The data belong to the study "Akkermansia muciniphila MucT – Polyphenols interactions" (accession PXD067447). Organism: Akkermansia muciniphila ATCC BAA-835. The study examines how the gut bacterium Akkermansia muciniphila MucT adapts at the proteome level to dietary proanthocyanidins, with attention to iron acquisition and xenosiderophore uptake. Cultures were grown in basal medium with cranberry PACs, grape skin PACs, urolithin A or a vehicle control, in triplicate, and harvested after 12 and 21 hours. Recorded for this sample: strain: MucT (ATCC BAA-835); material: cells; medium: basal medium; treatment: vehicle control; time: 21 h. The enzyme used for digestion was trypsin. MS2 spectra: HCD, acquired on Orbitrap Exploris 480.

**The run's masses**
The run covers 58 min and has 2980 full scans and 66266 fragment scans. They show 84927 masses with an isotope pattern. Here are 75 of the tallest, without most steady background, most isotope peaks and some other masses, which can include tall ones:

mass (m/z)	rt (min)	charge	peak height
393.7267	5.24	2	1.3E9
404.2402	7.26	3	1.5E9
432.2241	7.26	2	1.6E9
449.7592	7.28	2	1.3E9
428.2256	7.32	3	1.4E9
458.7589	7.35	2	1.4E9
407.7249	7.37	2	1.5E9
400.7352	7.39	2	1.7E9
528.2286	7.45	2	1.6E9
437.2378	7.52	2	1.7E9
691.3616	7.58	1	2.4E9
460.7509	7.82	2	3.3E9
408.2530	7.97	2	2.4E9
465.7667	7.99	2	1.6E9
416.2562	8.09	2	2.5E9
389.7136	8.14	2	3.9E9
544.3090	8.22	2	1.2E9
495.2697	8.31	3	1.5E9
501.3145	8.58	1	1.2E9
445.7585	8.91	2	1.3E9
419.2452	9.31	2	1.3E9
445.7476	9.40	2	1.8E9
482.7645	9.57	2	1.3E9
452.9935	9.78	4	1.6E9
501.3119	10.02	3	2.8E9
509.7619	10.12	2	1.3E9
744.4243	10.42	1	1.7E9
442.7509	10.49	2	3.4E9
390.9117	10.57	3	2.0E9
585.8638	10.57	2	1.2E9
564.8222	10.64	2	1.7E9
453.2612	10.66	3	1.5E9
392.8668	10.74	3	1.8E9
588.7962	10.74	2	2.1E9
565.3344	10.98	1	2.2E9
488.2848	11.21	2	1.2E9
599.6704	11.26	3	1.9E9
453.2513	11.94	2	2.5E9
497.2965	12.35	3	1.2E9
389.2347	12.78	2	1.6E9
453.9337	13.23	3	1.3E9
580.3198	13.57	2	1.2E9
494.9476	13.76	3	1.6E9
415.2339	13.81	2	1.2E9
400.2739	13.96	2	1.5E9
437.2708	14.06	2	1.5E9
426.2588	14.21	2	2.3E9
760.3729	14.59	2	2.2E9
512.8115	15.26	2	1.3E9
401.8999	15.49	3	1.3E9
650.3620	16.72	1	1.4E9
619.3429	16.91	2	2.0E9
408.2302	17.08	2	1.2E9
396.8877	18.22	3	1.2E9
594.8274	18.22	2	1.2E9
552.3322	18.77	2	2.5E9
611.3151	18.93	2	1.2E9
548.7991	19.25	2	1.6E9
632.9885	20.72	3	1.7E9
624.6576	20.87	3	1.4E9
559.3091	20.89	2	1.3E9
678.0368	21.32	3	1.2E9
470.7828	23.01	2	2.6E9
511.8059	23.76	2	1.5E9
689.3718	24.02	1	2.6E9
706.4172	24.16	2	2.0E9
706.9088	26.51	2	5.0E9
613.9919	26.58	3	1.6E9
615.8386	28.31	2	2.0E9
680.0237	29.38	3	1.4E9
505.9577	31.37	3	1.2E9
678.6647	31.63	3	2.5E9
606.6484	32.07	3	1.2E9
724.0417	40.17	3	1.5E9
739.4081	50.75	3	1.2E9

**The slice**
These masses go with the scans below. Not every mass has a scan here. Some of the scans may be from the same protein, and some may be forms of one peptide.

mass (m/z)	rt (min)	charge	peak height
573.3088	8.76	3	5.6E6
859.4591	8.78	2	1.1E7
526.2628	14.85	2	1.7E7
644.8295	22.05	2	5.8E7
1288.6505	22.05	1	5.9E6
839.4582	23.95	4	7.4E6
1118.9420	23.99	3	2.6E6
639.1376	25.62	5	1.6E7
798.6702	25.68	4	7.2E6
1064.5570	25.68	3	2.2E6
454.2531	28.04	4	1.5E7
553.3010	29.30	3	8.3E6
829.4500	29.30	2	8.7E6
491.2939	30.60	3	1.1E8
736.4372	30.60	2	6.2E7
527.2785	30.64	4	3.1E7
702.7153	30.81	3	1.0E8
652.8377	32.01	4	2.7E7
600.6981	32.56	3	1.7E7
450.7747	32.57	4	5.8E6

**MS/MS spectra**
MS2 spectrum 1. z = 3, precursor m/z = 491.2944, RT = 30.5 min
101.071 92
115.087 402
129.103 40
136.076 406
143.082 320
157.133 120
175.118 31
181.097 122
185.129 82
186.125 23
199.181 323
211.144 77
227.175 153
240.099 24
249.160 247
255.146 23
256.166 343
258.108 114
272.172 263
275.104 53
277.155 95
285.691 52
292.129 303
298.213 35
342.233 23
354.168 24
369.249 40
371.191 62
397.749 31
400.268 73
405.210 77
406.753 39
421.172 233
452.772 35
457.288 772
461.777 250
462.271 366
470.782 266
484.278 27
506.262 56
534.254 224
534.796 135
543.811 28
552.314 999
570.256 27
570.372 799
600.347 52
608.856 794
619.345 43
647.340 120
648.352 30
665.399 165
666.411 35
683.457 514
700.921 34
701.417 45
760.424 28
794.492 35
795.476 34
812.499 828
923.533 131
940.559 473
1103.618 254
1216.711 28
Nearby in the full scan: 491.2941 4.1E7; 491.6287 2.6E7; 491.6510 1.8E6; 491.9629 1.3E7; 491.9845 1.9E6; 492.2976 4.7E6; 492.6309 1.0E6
Candidates, best first:
#1 AAILYQEILGKPR: 99%
Fragment assignments:
m/z 175.12: y1 +R
m/z 272.17: y2 +P
m/z 400.27: y3 +K
m/z 457.29: y4 +G
m/z 570.37: y5 +L
m/z 285.69: y5++
m/z 683.46: y6 +I
m/z 342.23: y6++
m/z 812.50: y7 +E
m/z 406.75: y7++
m/z 940.56: y8 +Q
m/z 470.78: y8++
m/z 1103.62: y9 +Y
m/z 552.31: y9++
m/z 1216.71: y10 +L
m/z 608.86: y10++
m/z 665.40: y11++ +I
m/z 700.92: y12++ +A
m/z 143.08: b2 +AA
m/z 256.17: b3 +I
m/z 369.25: b4 +L
m/z 255.15: y2-NH3
m/z 794.49: y7-H2O
m/z 795.48: y7-NH3
m/z 397.75: y7-H2O++
m/z 923.53: y8-NH3
m/z 461.78: y8-H2O++
m/z 462.27: y8-NH3++
m/z 600.35: y10-NH3++
m/z 115.09: a2
m/z 157.13: int(AI-CO)
m/z 185.13: int(AI)
m/z 186.13: int(GK)
m/z 199.18: int(IL-CO)
m/z 227.18: int(IL)
m/z 240.10: int(QE-H2O)
m/z 249.16: int(LY-CO)
m/z 258.11: int(QE)
m/z 277.16: int(LY)
m/z 292.13: int(YQ)
m/z 298.21: int(AIL)
m/z 371.19: int(QEI)
m/z 405.21: int(LYQ)
m/z 421.17: int(YQE)
m/z 484.28: int(QEIL)
m/z 534.25: int(LYQE)
m/z 101.07: imm(Q)
m/z 136.08: imm(Y)
m/z 701.42: y12++ 13C

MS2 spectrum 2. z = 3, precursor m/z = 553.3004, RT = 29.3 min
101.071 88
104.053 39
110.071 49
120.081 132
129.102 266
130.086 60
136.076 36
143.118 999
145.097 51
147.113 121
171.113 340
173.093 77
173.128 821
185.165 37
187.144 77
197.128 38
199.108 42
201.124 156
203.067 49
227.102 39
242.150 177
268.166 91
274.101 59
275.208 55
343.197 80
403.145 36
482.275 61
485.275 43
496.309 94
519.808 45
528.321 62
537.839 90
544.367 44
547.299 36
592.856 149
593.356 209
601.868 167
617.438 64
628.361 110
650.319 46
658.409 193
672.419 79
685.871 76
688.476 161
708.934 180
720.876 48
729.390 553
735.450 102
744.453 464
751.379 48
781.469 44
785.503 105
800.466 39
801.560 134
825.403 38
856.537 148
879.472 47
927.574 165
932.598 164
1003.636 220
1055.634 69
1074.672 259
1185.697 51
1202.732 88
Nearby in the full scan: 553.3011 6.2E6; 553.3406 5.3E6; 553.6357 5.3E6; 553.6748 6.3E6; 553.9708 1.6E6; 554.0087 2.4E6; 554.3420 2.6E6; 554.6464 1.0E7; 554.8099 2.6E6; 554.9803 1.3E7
Candidates, best first:
#1 SLSDAEQAALQRLQK: 99%
Fragment assignments:
m/z 147.11: y1 +K
m/z 672.42: y5
m/z 785.50: y6 +L
m/z 856.54: y7 +A
m/z 927.57: y8 +A
m/z 1055.63: y9 +Q
m/z 528.32: y9++
m/z 628.36: y11++ +AE
m/z 685.87: y12++ +D
m/z 729.39: y13++ +S
m/z 201.12: b2 +SL
m/z 129.10: y1-H2O
m/z 130.09: y1-NH3
m/z 519.81: y9-NH3++
m/z 720.88: y13-NH3++
m/z 173.13: a2
m/z 547.30: precursor-H2O+++
m/z 403.15: int(SDAE)
m/z 101.07: imm(Q)
Probable second peptide in the scan: GIATLQAAMLATKLKK [z=3] - b2 171.11, b3 242.15, y2 275.21, b4 343.20, y5 617.44, y6 688.48, y7 801.56, y8 932.60, y9 1003.64, y10 1074.67, y11 1202.73

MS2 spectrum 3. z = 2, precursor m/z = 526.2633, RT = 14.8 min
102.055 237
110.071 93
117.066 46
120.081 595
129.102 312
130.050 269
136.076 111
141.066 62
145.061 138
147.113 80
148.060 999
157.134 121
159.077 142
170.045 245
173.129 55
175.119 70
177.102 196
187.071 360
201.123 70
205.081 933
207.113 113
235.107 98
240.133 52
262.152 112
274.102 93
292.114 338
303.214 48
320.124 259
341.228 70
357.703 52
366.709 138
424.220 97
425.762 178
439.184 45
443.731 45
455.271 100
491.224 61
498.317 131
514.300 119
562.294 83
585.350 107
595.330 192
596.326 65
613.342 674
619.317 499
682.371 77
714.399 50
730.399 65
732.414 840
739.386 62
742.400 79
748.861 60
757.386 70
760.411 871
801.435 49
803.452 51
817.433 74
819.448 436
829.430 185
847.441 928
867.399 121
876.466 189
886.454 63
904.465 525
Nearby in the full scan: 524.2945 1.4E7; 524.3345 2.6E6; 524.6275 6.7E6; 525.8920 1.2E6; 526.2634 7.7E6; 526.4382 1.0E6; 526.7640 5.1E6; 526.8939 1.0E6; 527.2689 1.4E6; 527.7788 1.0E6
Candidates, best first:
#1 ALRNASFSGE: 99%
Fragment assignments:
m/z 148.06: y1 +E
m/z 205.08: y2 +G
m/z 292.11: y3 +S
m/z 439.18: y4 +F
m/z 867.40: y8
m/z 341.23: b3 +ALR
m/z 455.27: b4 +N
m/z 613.34: b6 +AS
m/z 760.41: b7 +F
m/z 847.44: b8 +S
m/z 424.22: b8++
m/z 904.47: b9 +G
m/z 130.05: y1-H2O
m/z 187.07: y2-H2O
m/z 274.10: y3-H2O
m/z 595.33: b6-H2O
m/z 742.40: b7-H2O
m/z 829.43: b8-H2O
m/z 886.45: b9-H2O
m/z 443.73: b9-H2O++
m/z 157.13: a2
m/z 585.35: a6
m/z 732.41: a7
m/z 819.45: a8
m/z 876.47: a9
m/z 117.07: int(SG-CO)
m/z 141.07: int(AS-H2O)
m/z 145.06: int(SG)
m/z 159.08: int(AS)
m/z 207.11: int(SF-CO)
m/z 235.11: int(SF)
m/z 102.06: imm(E)
m/z 120.08: imm(F)

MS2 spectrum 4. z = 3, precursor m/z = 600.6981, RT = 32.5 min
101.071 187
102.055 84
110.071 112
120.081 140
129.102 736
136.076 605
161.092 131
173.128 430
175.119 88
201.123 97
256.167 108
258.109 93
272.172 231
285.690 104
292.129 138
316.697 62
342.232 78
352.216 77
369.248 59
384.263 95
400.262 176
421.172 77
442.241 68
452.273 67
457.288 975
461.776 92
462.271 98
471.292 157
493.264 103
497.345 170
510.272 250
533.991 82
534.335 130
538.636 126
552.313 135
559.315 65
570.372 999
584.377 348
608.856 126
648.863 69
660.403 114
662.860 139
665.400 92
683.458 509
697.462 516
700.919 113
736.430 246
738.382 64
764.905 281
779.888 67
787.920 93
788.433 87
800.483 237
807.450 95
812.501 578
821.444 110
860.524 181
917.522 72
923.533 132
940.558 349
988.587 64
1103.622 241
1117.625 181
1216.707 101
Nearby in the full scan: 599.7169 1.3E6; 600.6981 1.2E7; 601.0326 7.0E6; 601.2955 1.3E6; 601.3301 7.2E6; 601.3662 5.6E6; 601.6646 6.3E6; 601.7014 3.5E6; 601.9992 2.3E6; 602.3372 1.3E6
Against scan 1, the neutral mass is about 328.21 Da heavier. Recurring here: that scan's y6++, y7, y8, y9, y9++, y10, y10++ and y11++. Moved by the same mass: scan 1's b2 to 471.29 (b5 here), b3 to 584.38 (b6 here), b4 to 697.46 (b7 here).
Candidates, best first:
#1 SLKAAILYQEILGKPR: 99%
Fragment assignments:
m/z 175.12: y1 +R
m/z 272.17: y2 +P
m/z 457.29: y4 +GK
m/z 570.37: y5 +L
m/z 285.69: y5++
m/z 683.46: y6 +I
m/z 342.23: y6++
m/z 812.50: y7 +E
m/z 940.56: y8 +Q
m/z 1103.62: y9 +Y
m/z 552.31: y9++
m/z 1216.71: y10 +L
m/z 608.86: y10++
m/z 665.40: y11++ +I
m/z 736.43: y13++ +AA
m/z 800.48: y14++ +K
m/z 533.99: y14+++
m/z 201.12: b2 +SL
m/z 471.29: b5 +KAA
m/z 584.38: b6 +I
m/z 697.46: b7 +L
m/z 860.52: b8 +Y
m/z 988.59: b9 +Q
m/z 1117.63: b10 +E
m/z 559.32: b10++
m/z 923.53: y8-NH3
m/z 461.78: y8-H2O++
m/z 462.27: y8-NH3++
m/z 173.13: a2
m/z 256.17: int(AAI)
m/z 258.11: int(QE)
m/z 292.13: int(YQ)
m/z 369.25: int(AAIL)
m/z 384.26: int(LKAA)
m/z 421.17: int(YQE)
m/z 101.07: imm(Q)
m/z 102.06: imm(E)
m/z 136.08: imm(Y)

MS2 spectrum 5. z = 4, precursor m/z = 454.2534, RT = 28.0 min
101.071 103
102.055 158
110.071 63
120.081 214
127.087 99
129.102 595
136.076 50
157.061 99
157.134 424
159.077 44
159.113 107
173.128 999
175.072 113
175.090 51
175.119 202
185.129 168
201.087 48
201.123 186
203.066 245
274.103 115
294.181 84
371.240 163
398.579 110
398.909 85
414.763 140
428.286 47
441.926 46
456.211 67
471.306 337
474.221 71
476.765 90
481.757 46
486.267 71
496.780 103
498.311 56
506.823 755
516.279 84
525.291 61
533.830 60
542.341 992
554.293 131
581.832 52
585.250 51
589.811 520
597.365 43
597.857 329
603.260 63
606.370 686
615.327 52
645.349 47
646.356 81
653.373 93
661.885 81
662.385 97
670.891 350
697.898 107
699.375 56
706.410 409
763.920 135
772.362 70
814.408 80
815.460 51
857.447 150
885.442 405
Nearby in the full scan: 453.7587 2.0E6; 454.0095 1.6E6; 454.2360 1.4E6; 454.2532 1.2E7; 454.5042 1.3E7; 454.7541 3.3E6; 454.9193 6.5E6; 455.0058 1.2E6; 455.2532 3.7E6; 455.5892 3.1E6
Compared with scan 2, this peptide measures about 156.11 Da heavier. Recurring here: scan 2's b2. Shifted by that mass, divided by the ion's charge: that scan's y9++ to 606.37 (y10++ here), y11++ to 706.41 (y12++ here), y12++ to 763.92 (y13++ here).
Candidates, best first:
#1 SLSDAEQAALQRLQKR: 99%
Fragment assignments:
m/z 175.12: y1 +R
m/z 414.76: y6++
m/z 471.31: y7++ +L
m/z 506.82: y8++ +A
m/z 542.34: y9++ +A
m/z 606.37: y10++ +Q
m/z 670.89: y11++ +E
m/z 706.41: y12++ +A
m/z 763.92: y13++ +D
m/z 201.12: b2 +SL
m/z 474.22: b5 +SDA
m/z 603.26: b6 +E
m/z 498.31: y8-NH3++
m/z 533.83: y9-NH3++
m/z 597.86: y10-NH3++
m/z 661.89: y11-H2O++
m/z 697.90: y12-NH3++
m/z 456.21: b5-H2O
m/z 585.25: b6-H2O
m/z 173.13: a2
m/z 157.13: int(AL-CO)
m/z 175.07: int(SD-CO)
m/z 185.13: int(AL)
m/z 201.09: int(AE)
m/z 203.07: int(SD)
m/z 274.10: int(SDA)
m/z 101.07: imm(Q)
m/z 102.06: imm(E)
m/z 662.39: y11-H2O++ 13C

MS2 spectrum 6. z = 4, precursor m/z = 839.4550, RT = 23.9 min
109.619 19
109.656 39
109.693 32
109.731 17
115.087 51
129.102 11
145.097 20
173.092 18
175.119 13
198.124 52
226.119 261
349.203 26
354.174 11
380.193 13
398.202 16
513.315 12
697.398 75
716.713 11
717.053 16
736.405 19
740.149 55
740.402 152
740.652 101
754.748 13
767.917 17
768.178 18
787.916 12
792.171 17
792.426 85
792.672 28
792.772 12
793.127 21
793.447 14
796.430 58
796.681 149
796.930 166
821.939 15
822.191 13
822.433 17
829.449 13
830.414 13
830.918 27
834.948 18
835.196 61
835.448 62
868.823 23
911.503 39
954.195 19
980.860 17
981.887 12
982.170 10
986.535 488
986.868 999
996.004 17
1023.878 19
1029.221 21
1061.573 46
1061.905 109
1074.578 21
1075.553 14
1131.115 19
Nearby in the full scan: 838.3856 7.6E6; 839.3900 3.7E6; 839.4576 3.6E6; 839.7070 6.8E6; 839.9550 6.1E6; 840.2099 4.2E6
Candidates, best first:
#1 ATPQPQQTQPAAPARAPRPSAPPVELPSPAVAR: 90%
Fragment assignments:
m/z 175.12: y1 +R
m/z 513.32: y5
m/z 697.40: y7 +PS
m/z 349.20: y7++
m/z 736.41: y22+++
m/z 868.82: y26+++
m/z 911.50: y27+++ +Q
m/z 954.20: y28+++ +Q
m/z 986.54: y29+++ +P
m/z 1029.22: y30+++ +Q
m/z 1061.57: y31+++ +P
m/z 796.43: y31++++
m/z 173.09: b2 +AT
m/z 398.20: b4 +PQ
m/z 793.45: y8-NH3
m/z 1131.12: y23-NH3++
m/z 380.19: b4-H2O
m/z 145.10: a2
m/z 834.95: precursor-H2O++++
m/z 835.20: precursor-NH3++++
m/z 354.17: int(QPQ)
m/z 796.68: y31++++ 13C
m/z 796.93: y31++++ 13C2
m/z 835.45: precursor-NH3++++ 13C
m/z 986.87: y29+++ 13C
m/z 1061.91: y31+++ 13C

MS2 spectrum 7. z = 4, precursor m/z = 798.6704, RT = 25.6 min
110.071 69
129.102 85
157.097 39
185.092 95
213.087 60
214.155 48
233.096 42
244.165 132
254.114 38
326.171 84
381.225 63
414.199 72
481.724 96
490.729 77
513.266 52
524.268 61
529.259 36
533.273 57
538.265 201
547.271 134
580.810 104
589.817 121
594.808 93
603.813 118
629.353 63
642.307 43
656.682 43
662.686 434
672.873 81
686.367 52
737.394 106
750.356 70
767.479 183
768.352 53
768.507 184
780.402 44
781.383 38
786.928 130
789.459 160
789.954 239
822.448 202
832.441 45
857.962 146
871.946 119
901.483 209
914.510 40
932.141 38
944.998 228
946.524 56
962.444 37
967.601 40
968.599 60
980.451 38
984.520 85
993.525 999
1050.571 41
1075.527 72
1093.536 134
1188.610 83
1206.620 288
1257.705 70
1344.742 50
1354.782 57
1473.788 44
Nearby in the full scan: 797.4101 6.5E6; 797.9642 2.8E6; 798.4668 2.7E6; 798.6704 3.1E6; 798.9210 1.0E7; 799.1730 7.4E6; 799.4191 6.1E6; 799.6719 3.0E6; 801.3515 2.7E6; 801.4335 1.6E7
Candidates, best first:
#1 EMKEHLPDLLPSSAAVESPSLKNSLHHPK: 99%
Fragment assignments:
m/z 244.17: y2 +PK
m/z 381.23: y3 +H
m/z 832.44: y7
m/z 1257.71: y11
m/z 629.35: y11++
m/z 1344.74: y12 +S
m/z 672.87: y12++
m/z 1473.79: y13 +E
m/z 737.39: y13++
m/z 786.93: y14++ +V
m/z 822.45: y15++ +A
m/z 857.96: y16++ +A
m/z 901.48: y17++ +S
m/z 945.00: y18++ +S
m/z 993.53: y19++ +P
m/z 662.69: y19+++
m/z 980.45: b8
m/z 490.73: b8++
m/z 1093.54: b9 +L
m/z 547.27: b9++
m/z 1206.62: b10 +L
m/z 603.81: b10++
m/z 129.10: y1-H2O
m/z 984.52: y19-H2O++
m/z 750.36: b6-H2O
m/z 962.44: b8-H2O
m/z 481.72: b8-H2O++
m/z 1075.53: b9-H2O
m/z 538.27: b9-H2O++
m/z 1188.61: b10-H2O
m/z 594.81: b10-H2O++
m/z 233.10: a2
m/z 157.10: int(PS-CO)
m/z 185.09: int(PS)
m/z 213.09: int(PD)
m/z 326.17: int(LPD)
m/z 414.20: int(PSSAA)
m/z 513.27: int(PSSAAV)
m/z 110.07: imm(H)

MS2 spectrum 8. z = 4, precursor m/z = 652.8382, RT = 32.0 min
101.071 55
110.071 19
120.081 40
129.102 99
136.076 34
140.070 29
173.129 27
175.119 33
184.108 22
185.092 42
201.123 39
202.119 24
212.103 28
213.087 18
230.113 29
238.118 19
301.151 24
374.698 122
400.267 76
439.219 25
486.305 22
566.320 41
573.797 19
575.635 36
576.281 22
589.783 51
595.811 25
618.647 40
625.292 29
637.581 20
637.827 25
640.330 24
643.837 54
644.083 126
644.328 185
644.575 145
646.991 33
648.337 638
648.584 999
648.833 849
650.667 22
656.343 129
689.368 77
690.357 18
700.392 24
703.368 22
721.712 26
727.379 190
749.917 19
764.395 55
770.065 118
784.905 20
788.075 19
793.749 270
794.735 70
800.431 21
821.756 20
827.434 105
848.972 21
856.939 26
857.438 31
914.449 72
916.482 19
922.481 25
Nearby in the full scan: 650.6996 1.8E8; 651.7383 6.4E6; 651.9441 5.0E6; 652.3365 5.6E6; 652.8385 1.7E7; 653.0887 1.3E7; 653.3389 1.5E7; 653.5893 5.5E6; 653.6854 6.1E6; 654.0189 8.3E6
Candidates, best first:
#1 QTAQNVLERYVKATEEARQSMR: 99%
Fragment assignments:
m/z 175.12: y1 +R
m/z 374.70: y6++
m/z 439.22: y7++ +E
m/z 589.78: y10++ +ATE
m/z 703.37: y12++ +VK
m/z 575.64: y14+++ +RY
m/z 618.65: y15+++ +E
m/z 656.34: y16+++ +L
m/z 689.37: y17+++ +V
m/z 727.38: y18+++ +N
m/z 770.07: y19+++ +Q
m/z 793.75: y20+++ +A
m/z 827.43: y21+++ +T
m/z 230.11: b2 +QT
m/z 301.15: b3 +A
m/z 212.10: b2-H2O
m/z 213.09: b2-NH3
m/z 625.29: b6-NH3
m/z 101.07: a1
m/z 202.12: a2
m/z 648.34: precursor-H2O++++
m/z 648.58: precursor-NH3++++
m/z 136.08: imm(Y)
m/z 648.83: precursor-NH3++++ 13C

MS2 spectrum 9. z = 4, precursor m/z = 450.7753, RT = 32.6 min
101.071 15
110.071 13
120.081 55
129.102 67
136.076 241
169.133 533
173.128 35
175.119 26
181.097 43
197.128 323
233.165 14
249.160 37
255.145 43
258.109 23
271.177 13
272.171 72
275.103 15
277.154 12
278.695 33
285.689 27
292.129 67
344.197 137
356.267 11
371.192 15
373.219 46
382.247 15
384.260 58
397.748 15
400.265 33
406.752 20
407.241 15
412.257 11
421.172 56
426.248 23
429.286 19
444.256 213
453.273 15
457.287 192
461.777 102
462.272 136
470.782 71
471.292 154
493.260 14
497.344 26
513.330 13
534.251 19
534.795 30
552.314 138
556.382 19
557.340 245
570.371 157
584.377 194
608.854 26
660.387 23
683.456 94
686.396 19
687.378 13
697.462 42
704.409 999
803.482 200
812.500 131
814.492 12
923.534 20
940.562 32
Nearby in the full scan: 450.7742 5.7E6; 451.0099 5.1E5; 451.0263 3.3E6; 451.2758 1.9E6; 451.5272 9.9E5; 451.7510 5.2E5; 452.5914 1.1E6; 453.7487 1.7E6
The same neutral mass as scan 4, at another charge and at about the same time. Shared peaks include scan 4's y4, y5, y5++, y6, y7, y8, y9++ and y10++.
Candidates, best first:
#1 SLKAAILYQEILGKPR: 99%
Fragment assignments:
m/z 175.12: y1 +R
m/z 272.17: y2 +P
m/z 400.27: y3 +K
m/z 457.29: y4 +G
m/z 570.37: y5 +L
m/z 285.69: y5++
m/z 683.46: y6 +I
m/z 812.50: y7 +E
m/z 406.75: y7++
m/z 940.56: y8 +Q
m/z 470.78: y8++
m/z 552.31: y9++ +Y
m/z 608.85: y10++ +L
m/z 471.29: b5
m/z 584.38: b6 +I
m/z 697.46: b7 +L
m/z 255.15: y2-NH3
m/z 397.75: y7-H2O++
m/z 923.53: y8-NH3
m/z 461.78: y8-H2O++
m/z 462.27: y8-NH3++
m/z 382.25: b4-H2O
m/z 173.13: a2
m/z 556.38: a6
m/z 271.18: int(KAA)
m/z 371.19: int(QEI)
m/z 384.26: int(LKAA)
m/z 421.17: int(YQE)
m/z 534.25: int(LYQE)
m/z 101.07: imm(Q)
m/z 136.08: imm(Y)

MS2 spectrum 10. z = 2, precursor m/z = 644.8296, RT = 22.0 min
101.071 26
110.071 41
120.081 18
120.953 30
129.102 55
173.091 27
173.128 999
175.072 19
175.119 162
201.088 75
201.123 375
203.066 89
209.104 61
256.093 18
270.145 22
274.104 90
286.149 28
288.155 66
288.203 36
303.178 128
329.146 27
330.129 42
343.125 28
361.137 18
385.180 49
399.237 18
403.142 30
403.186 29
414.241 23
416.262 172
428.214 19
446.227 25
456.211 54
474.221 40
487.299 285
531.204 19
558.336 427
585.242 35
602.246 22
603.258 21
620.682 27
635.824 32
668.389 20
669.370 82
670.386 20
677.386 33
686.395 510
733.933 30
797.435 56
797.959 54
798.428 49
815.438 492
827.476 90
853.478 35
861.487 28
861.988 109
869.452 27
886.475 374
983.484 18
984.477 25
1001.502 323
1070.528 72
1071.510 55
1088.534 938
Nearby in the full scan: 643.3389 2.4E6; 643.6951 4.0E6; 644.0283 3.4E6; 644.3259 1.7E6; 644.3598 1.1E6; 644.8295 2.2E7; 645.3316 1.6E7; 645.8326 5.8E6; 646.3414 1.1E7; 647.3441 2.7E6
Relative to scan 2, the neutral mass is about 369.23 Da lighter. The peaks in common include scan 2's b2. Shifted by that mass: that scan's y5 to 303.18 (y2 here), y6 to 416.26 (y3 here), y7 to 487.30 (y4 here), y8 to 558.34 (y5 here), y9 to 686.40 (y6 here).
Candidates, best first:
#1 SLSDAEQAALQR: 99%
Fragment assignments:
m/z 175.12: y1 +R
m/z 303.18: y2 +Q
m/z 416.26: y3 +L
m/z 487.30: y4 +A
m/z 558.34: y5 +A
m/z 686.40: y6 +Q
m/z 815.44: y7 +E
m/z 886.48: y8 +A
m/z 1001.50: y9 +D
m/z 1088.53: y10 +S
m/z 201.12: b2 +SL
m/z 288.16: b3 +S
m/z 403.19: b4 +D
m/z 474.22: b5 +A
m/z 603.26: b6 +E
m/z 286.15: y2-NH3
m/z 399.24: y3-NH3
m/z 669.37: y6-NH3
m/z 869.45: y8-NH3
m/z 983.48: y9-H2O
m/z 984.48: y9-NH3
m/z 1070.53: y10-H2O
m/z 1071.51: y10-NH3
m/z 270.15: b3-H2O
m/z 456.21: b5-H2O
m/z 173.13: a2
m/z 446.23: a5
m/z 635.82: precursor-H2O++
m/z 173.09: int(AE-CO)
m/z 175.07: int(SD-CO)
m/z 201.09: int(AE)
m/z 203.07: int(SD)
m/z 256.09: int(SDA-H2O)
m/z 274.10: int(SDA)
m/z 329.15: int(AEQ)
m/z 101.07: imm(Q)

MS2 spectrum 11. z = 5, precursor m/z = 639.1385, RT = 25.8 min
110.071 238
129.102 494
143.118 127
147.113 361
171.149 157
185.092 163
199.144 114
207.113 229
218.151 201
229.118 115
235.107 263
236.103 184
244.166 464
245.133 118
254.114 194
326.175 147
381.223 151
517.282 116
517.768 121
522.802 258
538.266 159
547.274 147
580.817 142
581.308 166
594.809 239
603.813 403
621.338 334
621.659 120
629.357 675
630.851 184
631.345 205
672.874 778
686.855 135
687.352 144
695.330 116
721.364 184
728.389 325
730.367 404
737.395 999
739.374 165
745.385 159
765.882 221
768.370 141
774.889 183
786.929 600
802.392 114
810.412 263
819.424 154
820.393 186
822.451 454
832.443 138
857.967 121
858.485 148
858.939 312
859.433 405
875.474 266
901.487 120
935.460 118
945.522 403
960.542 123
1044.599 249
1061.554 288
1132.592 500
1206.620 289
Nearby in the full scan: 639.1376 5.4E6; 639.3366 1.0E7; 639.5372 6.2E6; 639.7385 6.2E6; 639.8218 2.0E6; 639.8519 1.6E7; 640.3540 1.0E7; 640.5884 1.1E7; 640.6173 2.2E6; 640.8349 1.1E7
The same neutral mass as scan 7, at another charge and at about the same time. Shared peaks include scan 7's y7, y11++, y12++, y13++, y14++, y15++, y16++ and y17++.
Candidates, best first:
#1 EMKEHLPDLLPSSAAVESPSLKNSLHHPK: 99%
Fragment assignments:
m/z 147.11: y1 +K
m/z 244.17: y2 +P
m/z 381.22: y3 +H
m/z 832.44: y7
m/z 960.54: y8 +K
m/z 629.36: y11++ +PSL
m/z 672.87: y12++ +S
m/z 737.40: y13++ +E
m/z 786.93: y14++ +V
m/z 822.45: y15++ +A
m/z 857.97: y16++ +A
m/z 901.49: y17++ +S
m/z 768.37: b6
m/z 547.27: b9++ +PDL
m/z 1206.62: b10 +L
m/z 603.81: b10++
m/z 739.37: b13++ +PSS
m/z 774.89: b14++ +A
m/z 810.41: b15++ +A
m/z 129.10: y1-H2O
m/z 728.39: y13-H2O++
m/z 538.27: b9-H2O++
m/z 594.81: b10-H2O++
m/z 686.86: b12-H2O++
m/z 730.37: b13-H2O++
m/z 765.88: b14-H2O++
m/z 185.09: int(PS)
m/z 229.12: int(DL)
m/z 110.07: imm(H)
m/z 687.35: b12-H2O++ 13C
Probable second peptide in the scan: SFVSLRGQWAK [z=2] - y2 218.15, b2 235.11, b8 875.47, y8 945.52, y9 1044.60, b9 1061.55, b10 1132.59

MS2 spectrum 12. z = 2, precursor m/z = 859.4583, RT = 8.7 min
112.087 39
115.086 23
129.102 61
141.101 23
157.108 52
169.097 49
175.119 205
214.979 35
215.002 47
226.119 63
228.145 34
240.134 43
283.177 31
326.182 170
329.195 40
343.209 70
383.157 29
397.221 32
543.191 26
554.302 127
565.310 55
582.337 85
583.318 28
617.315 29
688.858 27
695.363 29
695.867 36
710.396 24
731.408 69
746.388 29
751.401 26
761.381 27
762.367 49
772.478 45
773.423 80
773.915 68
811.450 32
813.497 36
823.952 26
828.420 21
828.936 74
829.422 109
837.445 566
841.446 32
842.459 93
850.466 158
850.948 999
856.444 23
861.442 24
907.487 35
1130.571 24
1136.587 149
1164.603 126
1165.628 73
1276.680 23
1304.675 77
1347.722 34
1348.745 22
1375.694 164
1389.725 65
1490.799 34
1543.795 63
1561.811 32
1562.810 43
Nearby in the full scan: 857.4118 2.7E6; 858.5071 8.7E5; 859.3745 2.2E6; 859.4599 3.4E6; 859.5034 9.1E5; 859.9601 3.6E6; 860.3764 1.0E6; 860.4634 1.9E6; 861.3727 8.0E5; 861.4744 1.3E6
Candidates, best first:
#1 RATPQPQQTQPAAPAR: 99%
Fragment assignments:
m/z 175.12: y1 +R
m/z 343.21: y3 +PA
m/z 582.34: y6 +PAA
m/z 710.40: y7 +Q
m/z 811.45: y8 +T
m/z 1164.60: y11 +PQQ
m/z 1389.73: y13 +PQ
m/z 695.36: y13++
m/z 1490.80: y14 +T
m/z 1561.81: y15 +A
m/z 228.15: b2 +RA
m/z 329.20: b3 +T
m/z 554.30: b5 +PQ
m/z 907.49: b8 +PQQ
m/z 1136.59: b10 +TQ
m/z 617.32: b11++ +P
m/z 1304.68: b12 +A
m/z 1375.69: b13 +A
m/z 1543.80: b15 +PA
m/z 157.11: y1-H2O
m/z 326.18: y3-NH3
m/z 397.22: y4-NH3
m/z 565.31: y6-NH3
m/z 1276.68: a12
m/z 1347.72: a13
m/z 850.47: precursor-H2O++
m/z 850.95: precursor-NH3++
m/z 141.10: int(PA-CO)
m/z 169.10: int(PA)
m/z 226.12: int(PQ)
m/z 240.13: int(PAA)
m/z 112.09: imm(R-NH3)
m/z 695.87: y13++ 13C
m/z 1562.81: y15 13C

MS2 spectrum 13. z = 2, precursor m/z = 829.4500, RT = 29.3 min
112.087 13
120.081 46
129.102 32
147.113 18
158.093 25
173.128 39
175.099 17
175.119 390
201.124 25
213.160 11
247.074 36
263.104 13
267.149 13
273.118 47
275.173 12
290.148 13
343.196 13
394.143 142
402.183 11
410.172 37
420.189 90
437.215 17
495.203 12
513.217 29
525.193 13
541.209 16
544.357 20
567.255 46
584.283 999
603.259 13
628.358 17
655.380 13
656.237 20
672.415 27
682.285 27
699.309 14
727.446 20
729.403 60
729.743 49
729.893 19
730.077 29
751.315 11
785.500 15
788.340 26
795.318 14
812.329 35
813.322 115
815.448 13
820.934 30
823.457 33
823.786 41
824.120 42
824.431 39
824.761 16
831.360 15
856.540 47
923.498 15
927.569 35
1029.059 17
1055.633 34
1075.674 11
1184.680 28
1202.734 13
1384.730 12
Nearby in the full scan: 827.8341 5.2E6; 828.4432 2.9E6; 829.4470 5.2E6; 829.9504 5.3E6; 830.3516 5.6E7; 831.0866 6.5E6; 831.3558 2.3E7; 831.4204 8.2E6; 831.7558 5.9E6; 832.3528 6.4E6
The same neutral mass as scan 2, in a different charge state and at about the same time. The peaks in common include scan 2's y1, y5, y6, y7, y8, y9, y11++ and y13++.
Candidates, best first:
#1 SLSDAEQAALQRLQK: 90%
Fragment assignments:
m/z 147.11: y1 +K
m/z 275.17: y2 +Q
m/z 544.36: y4 +RL
m/z 672.42: y5 +Q
m/z 785.50: y6 +L
m/z 856.54: y7 +A
m/z 927.57: y8 +A
m/z 1055.63: y9 +Q
m/z 1184.68: y10 +E
m/z 628.36: y11++ +A
m/z 729.40: y13++ +SD
m/z 201.12: b2 +SL
m/z 603.26: b6
m/z 129.10: y1-H2O
m/z 655.38: y5-NH3
m/z 173.13: a2
m/z 820.93: precursor-NH3++
m/z 112.09: imm(R-NH3)

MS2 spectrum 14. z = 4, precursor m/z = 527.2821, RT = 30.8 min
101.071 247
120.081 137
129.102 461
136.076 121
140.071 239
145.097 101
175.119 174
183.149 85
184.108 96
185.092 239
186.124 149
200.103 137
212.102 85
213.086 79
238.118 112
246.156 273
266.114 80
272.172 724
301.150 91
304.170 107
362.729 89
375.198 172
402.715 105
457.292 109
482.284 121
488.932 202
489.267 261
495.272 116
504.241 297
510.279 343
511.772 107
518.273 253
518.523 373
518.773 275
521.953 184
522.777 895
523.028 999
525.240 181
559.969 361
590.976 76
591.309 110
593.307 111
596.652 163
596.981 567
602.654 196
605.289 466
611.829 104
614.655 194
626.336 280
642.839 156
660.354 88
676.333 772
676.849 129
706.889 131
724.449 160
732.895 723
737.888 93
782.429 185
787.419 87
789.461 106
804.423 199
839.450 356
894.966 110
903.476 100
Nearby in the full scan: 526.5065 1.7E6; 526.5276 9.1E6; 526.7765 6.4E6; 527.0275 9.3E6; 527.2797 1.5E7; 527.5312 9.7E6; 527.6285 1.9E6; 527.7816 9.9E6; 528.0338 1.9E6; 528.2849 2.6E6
Compared with scan 8, the neutral mass is about 502.22 Da lighter. The peaks in common include that scan's b3 and y1. Shifted by that mass, divided by the ion's charge: scan 8's y16+++ to 488.93 (y12+++ here), y17+++ to 521.95 (y13+++ here), y18+++ to 559.97 (y14+++ here), y19+++ to 602.65 (y15+++ here), y20+++ to 626.34 (y16+++ here).
Candidates, best first:
#1 QTAQNVLERYVKATEEAR: 99%
Fragment assignments:
m/z 175.12: y1 +R
m/z 246.16: y2 +A
m/z 375.20: y3 +E
m/z 504.24: y4 +E
m/z 605.29: y5 +T
m/z 676.33: y6 +A
m/z 804.42: y7 +K
m/z 402.72: y7++
m/z 611.83: y10++ +RYV
m/z 732.90: y12++ +LE
m/z 488.93: y12+++
m/z 782.43: y13++ +V
m/z 521.95: y13+++
m/z 839.45: y14++ +N
m/z 559.97: y14+++
m/z 602.65: y15+++ +Q
m/z 626.34: y16+++ +A
m/z 301.15: b3 +QTA
m/z 894.97: y15-NH3++
m/z 212.10: b2-H2O
m/z 213.09: b2-NH3
m/z 525.24: b5-H2O
m/z 511.77: b9-H2O++
m/z 593.31: b10-H2O++
m/z 642.84: b11-H2O++
m/z 706.89: b12-H2O++
m/z 101.07: a1
m/z 522.78: precursor-H2O++++
m/z 523.03: precursor-NH3++++
m/z 200.10: int(AQ)
m/z 136.08: imm(Y)
m/z 489.27: y12+++ 13C

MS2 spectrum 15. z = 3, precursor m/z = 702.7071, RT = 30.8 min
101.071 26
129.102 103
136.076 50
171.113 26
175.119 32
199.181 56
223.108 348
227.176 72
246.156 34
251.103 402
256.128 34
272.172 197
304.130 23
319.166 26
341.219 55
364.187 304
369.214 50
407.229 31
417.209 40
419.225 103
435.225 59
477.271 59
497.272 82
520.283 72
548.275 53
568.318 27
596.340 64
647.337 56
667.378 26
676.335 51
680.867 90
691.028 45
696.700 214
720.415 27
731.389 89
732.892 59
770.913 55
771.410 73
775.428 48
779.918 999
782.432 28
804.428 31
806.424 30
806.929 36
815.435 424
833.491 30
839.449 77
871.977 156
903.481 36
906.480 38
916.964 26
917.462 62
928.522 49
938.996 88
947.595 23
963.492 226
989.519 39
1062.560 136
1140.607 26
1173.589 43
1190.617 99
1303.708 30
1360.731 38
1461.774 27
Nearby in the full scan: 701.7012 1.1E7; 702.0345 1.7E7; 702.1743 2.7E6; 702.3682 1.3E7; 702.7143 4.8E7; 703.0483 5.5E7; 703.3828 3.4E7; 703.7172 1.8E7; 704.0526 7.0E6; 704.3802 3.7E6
Same neutral mass as scan 14, in a different charge state and at about the same time. The peaks in common include scan 14's y1, y2, y12++, y13++ and y14++.
Candidates, best first:
#1 QTAQNVLERYVKATEEAR: 90%
Fragment assignments:
m/z 175.12: y1 +R
m/z 246.16: y2 +A
m/z 903.48: y8
m/z 732.89: y12++
m/z 782.43: y13++ +V
m/z 839.45: y14++ +N
m/z 939.00: y16++ +AQ
m/z 989.52: y17++ +T
m/z 101.07: a1
m/z 696.70: precursor-H2O+++
m/z 136.08: imm(Y)
Probable second peptide in the scan: SYILAPTGLQVGMKVESGQK [z=3] - b2 251.10, b3 364.19, y4 419.23, b4 477.27, y6 647.34, y7 775.43, y9 963.49, y10 1062.56, y11 1190.62, y12 1303.71, y13 1360.73, y14 1461.77

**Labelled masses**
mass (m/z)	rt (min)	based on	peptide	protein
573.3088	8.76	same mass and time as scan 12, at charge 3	RATPQPQQTQPAAPAR	Uncharacterized protein (B2UQ17)
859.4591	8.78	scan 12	RATPQPQQTQPAAPAR	Uncharacterized protein (B2UQ17)
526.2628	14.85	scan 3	ALRNASFSGE	Uncharacterized protein (B2UQ17)
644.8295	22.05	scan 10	SLSDAEQAALQR	Uncharacterized protein (B2UQ17)
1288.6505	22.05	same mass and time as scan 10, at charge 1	SLSDAEQAALQR	Uncharacterized protein (B2UQ17)
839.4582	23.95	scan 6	ATPQPQQTQPAAPARAPRPSAPPVELPSPAVAR	Uncharacterized protein (B2UQ17)
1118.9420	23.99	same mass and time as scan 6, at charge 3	ATPQPQQTQPAAPARAPRPSAPPVELPSPAVAR	Uncharacterized protein (B2UQ17)
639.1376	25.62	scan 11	EMKEHLPDLLPSSAAVESPSLKNSLHHPK	Uncharacterized protein (B2UQ17)
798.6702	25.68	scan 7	EMKEHLPDLLPSSAAVESPSLKNSLHHPK	Uncharacterized protein (B2UQ17)
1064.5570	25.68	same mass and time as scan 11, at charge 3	EMKEHLPDLLPSSAAVESPSLKNSLHHPK	Uncharacterized protein (B2UQ17)
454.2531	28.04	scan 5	SLSDAEQAALQRLQKR	Uncharacterized protein (B2UQ17)
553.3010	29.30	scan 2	SLSDAEQAALQRLQK	Uncharacterized protein (B2UQ17)
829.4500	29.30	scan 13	SLSDAEQAALQRLQK	Uncharacterized protein (B2UQ17)
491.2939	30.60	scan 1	AAILYQEILGKPR	Uncharacterized protein (B2UQ17)
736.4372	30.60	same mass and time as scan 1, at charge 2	AAILYQEILGKPR	Uncharacterized protein (B2UQ17)
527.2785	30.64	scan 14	QTAQNVLERYVKATEEAR	Uncharacterized protein (B2UQ17)
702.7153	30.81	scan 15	QTAQNVLERYVKATEEAR	Uncharacterized protein (B2UQ17)
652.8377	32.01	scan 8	QTAQNVLERYVKATEEARQSMR	Uncharacterized protein (B2UQ17)
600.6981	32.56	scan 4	SLKAAILYQEILGKPR	Uncharacterized protein (B2UQ17)
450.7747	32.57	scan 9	SLKAAILYQEILGKPR	Uncharacterized protein (B2UQ17)

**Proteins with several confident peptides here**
- Scans 1, 2, 3, 4, 5, 6, 7, 8, 9, 10, 11, 12, 13, 14 and 15: 11 peptides of Uncharacterized protein (Amuc_0715, B2UQ17). These scans cover residues 69-102 and 121-213 of its 213 residues.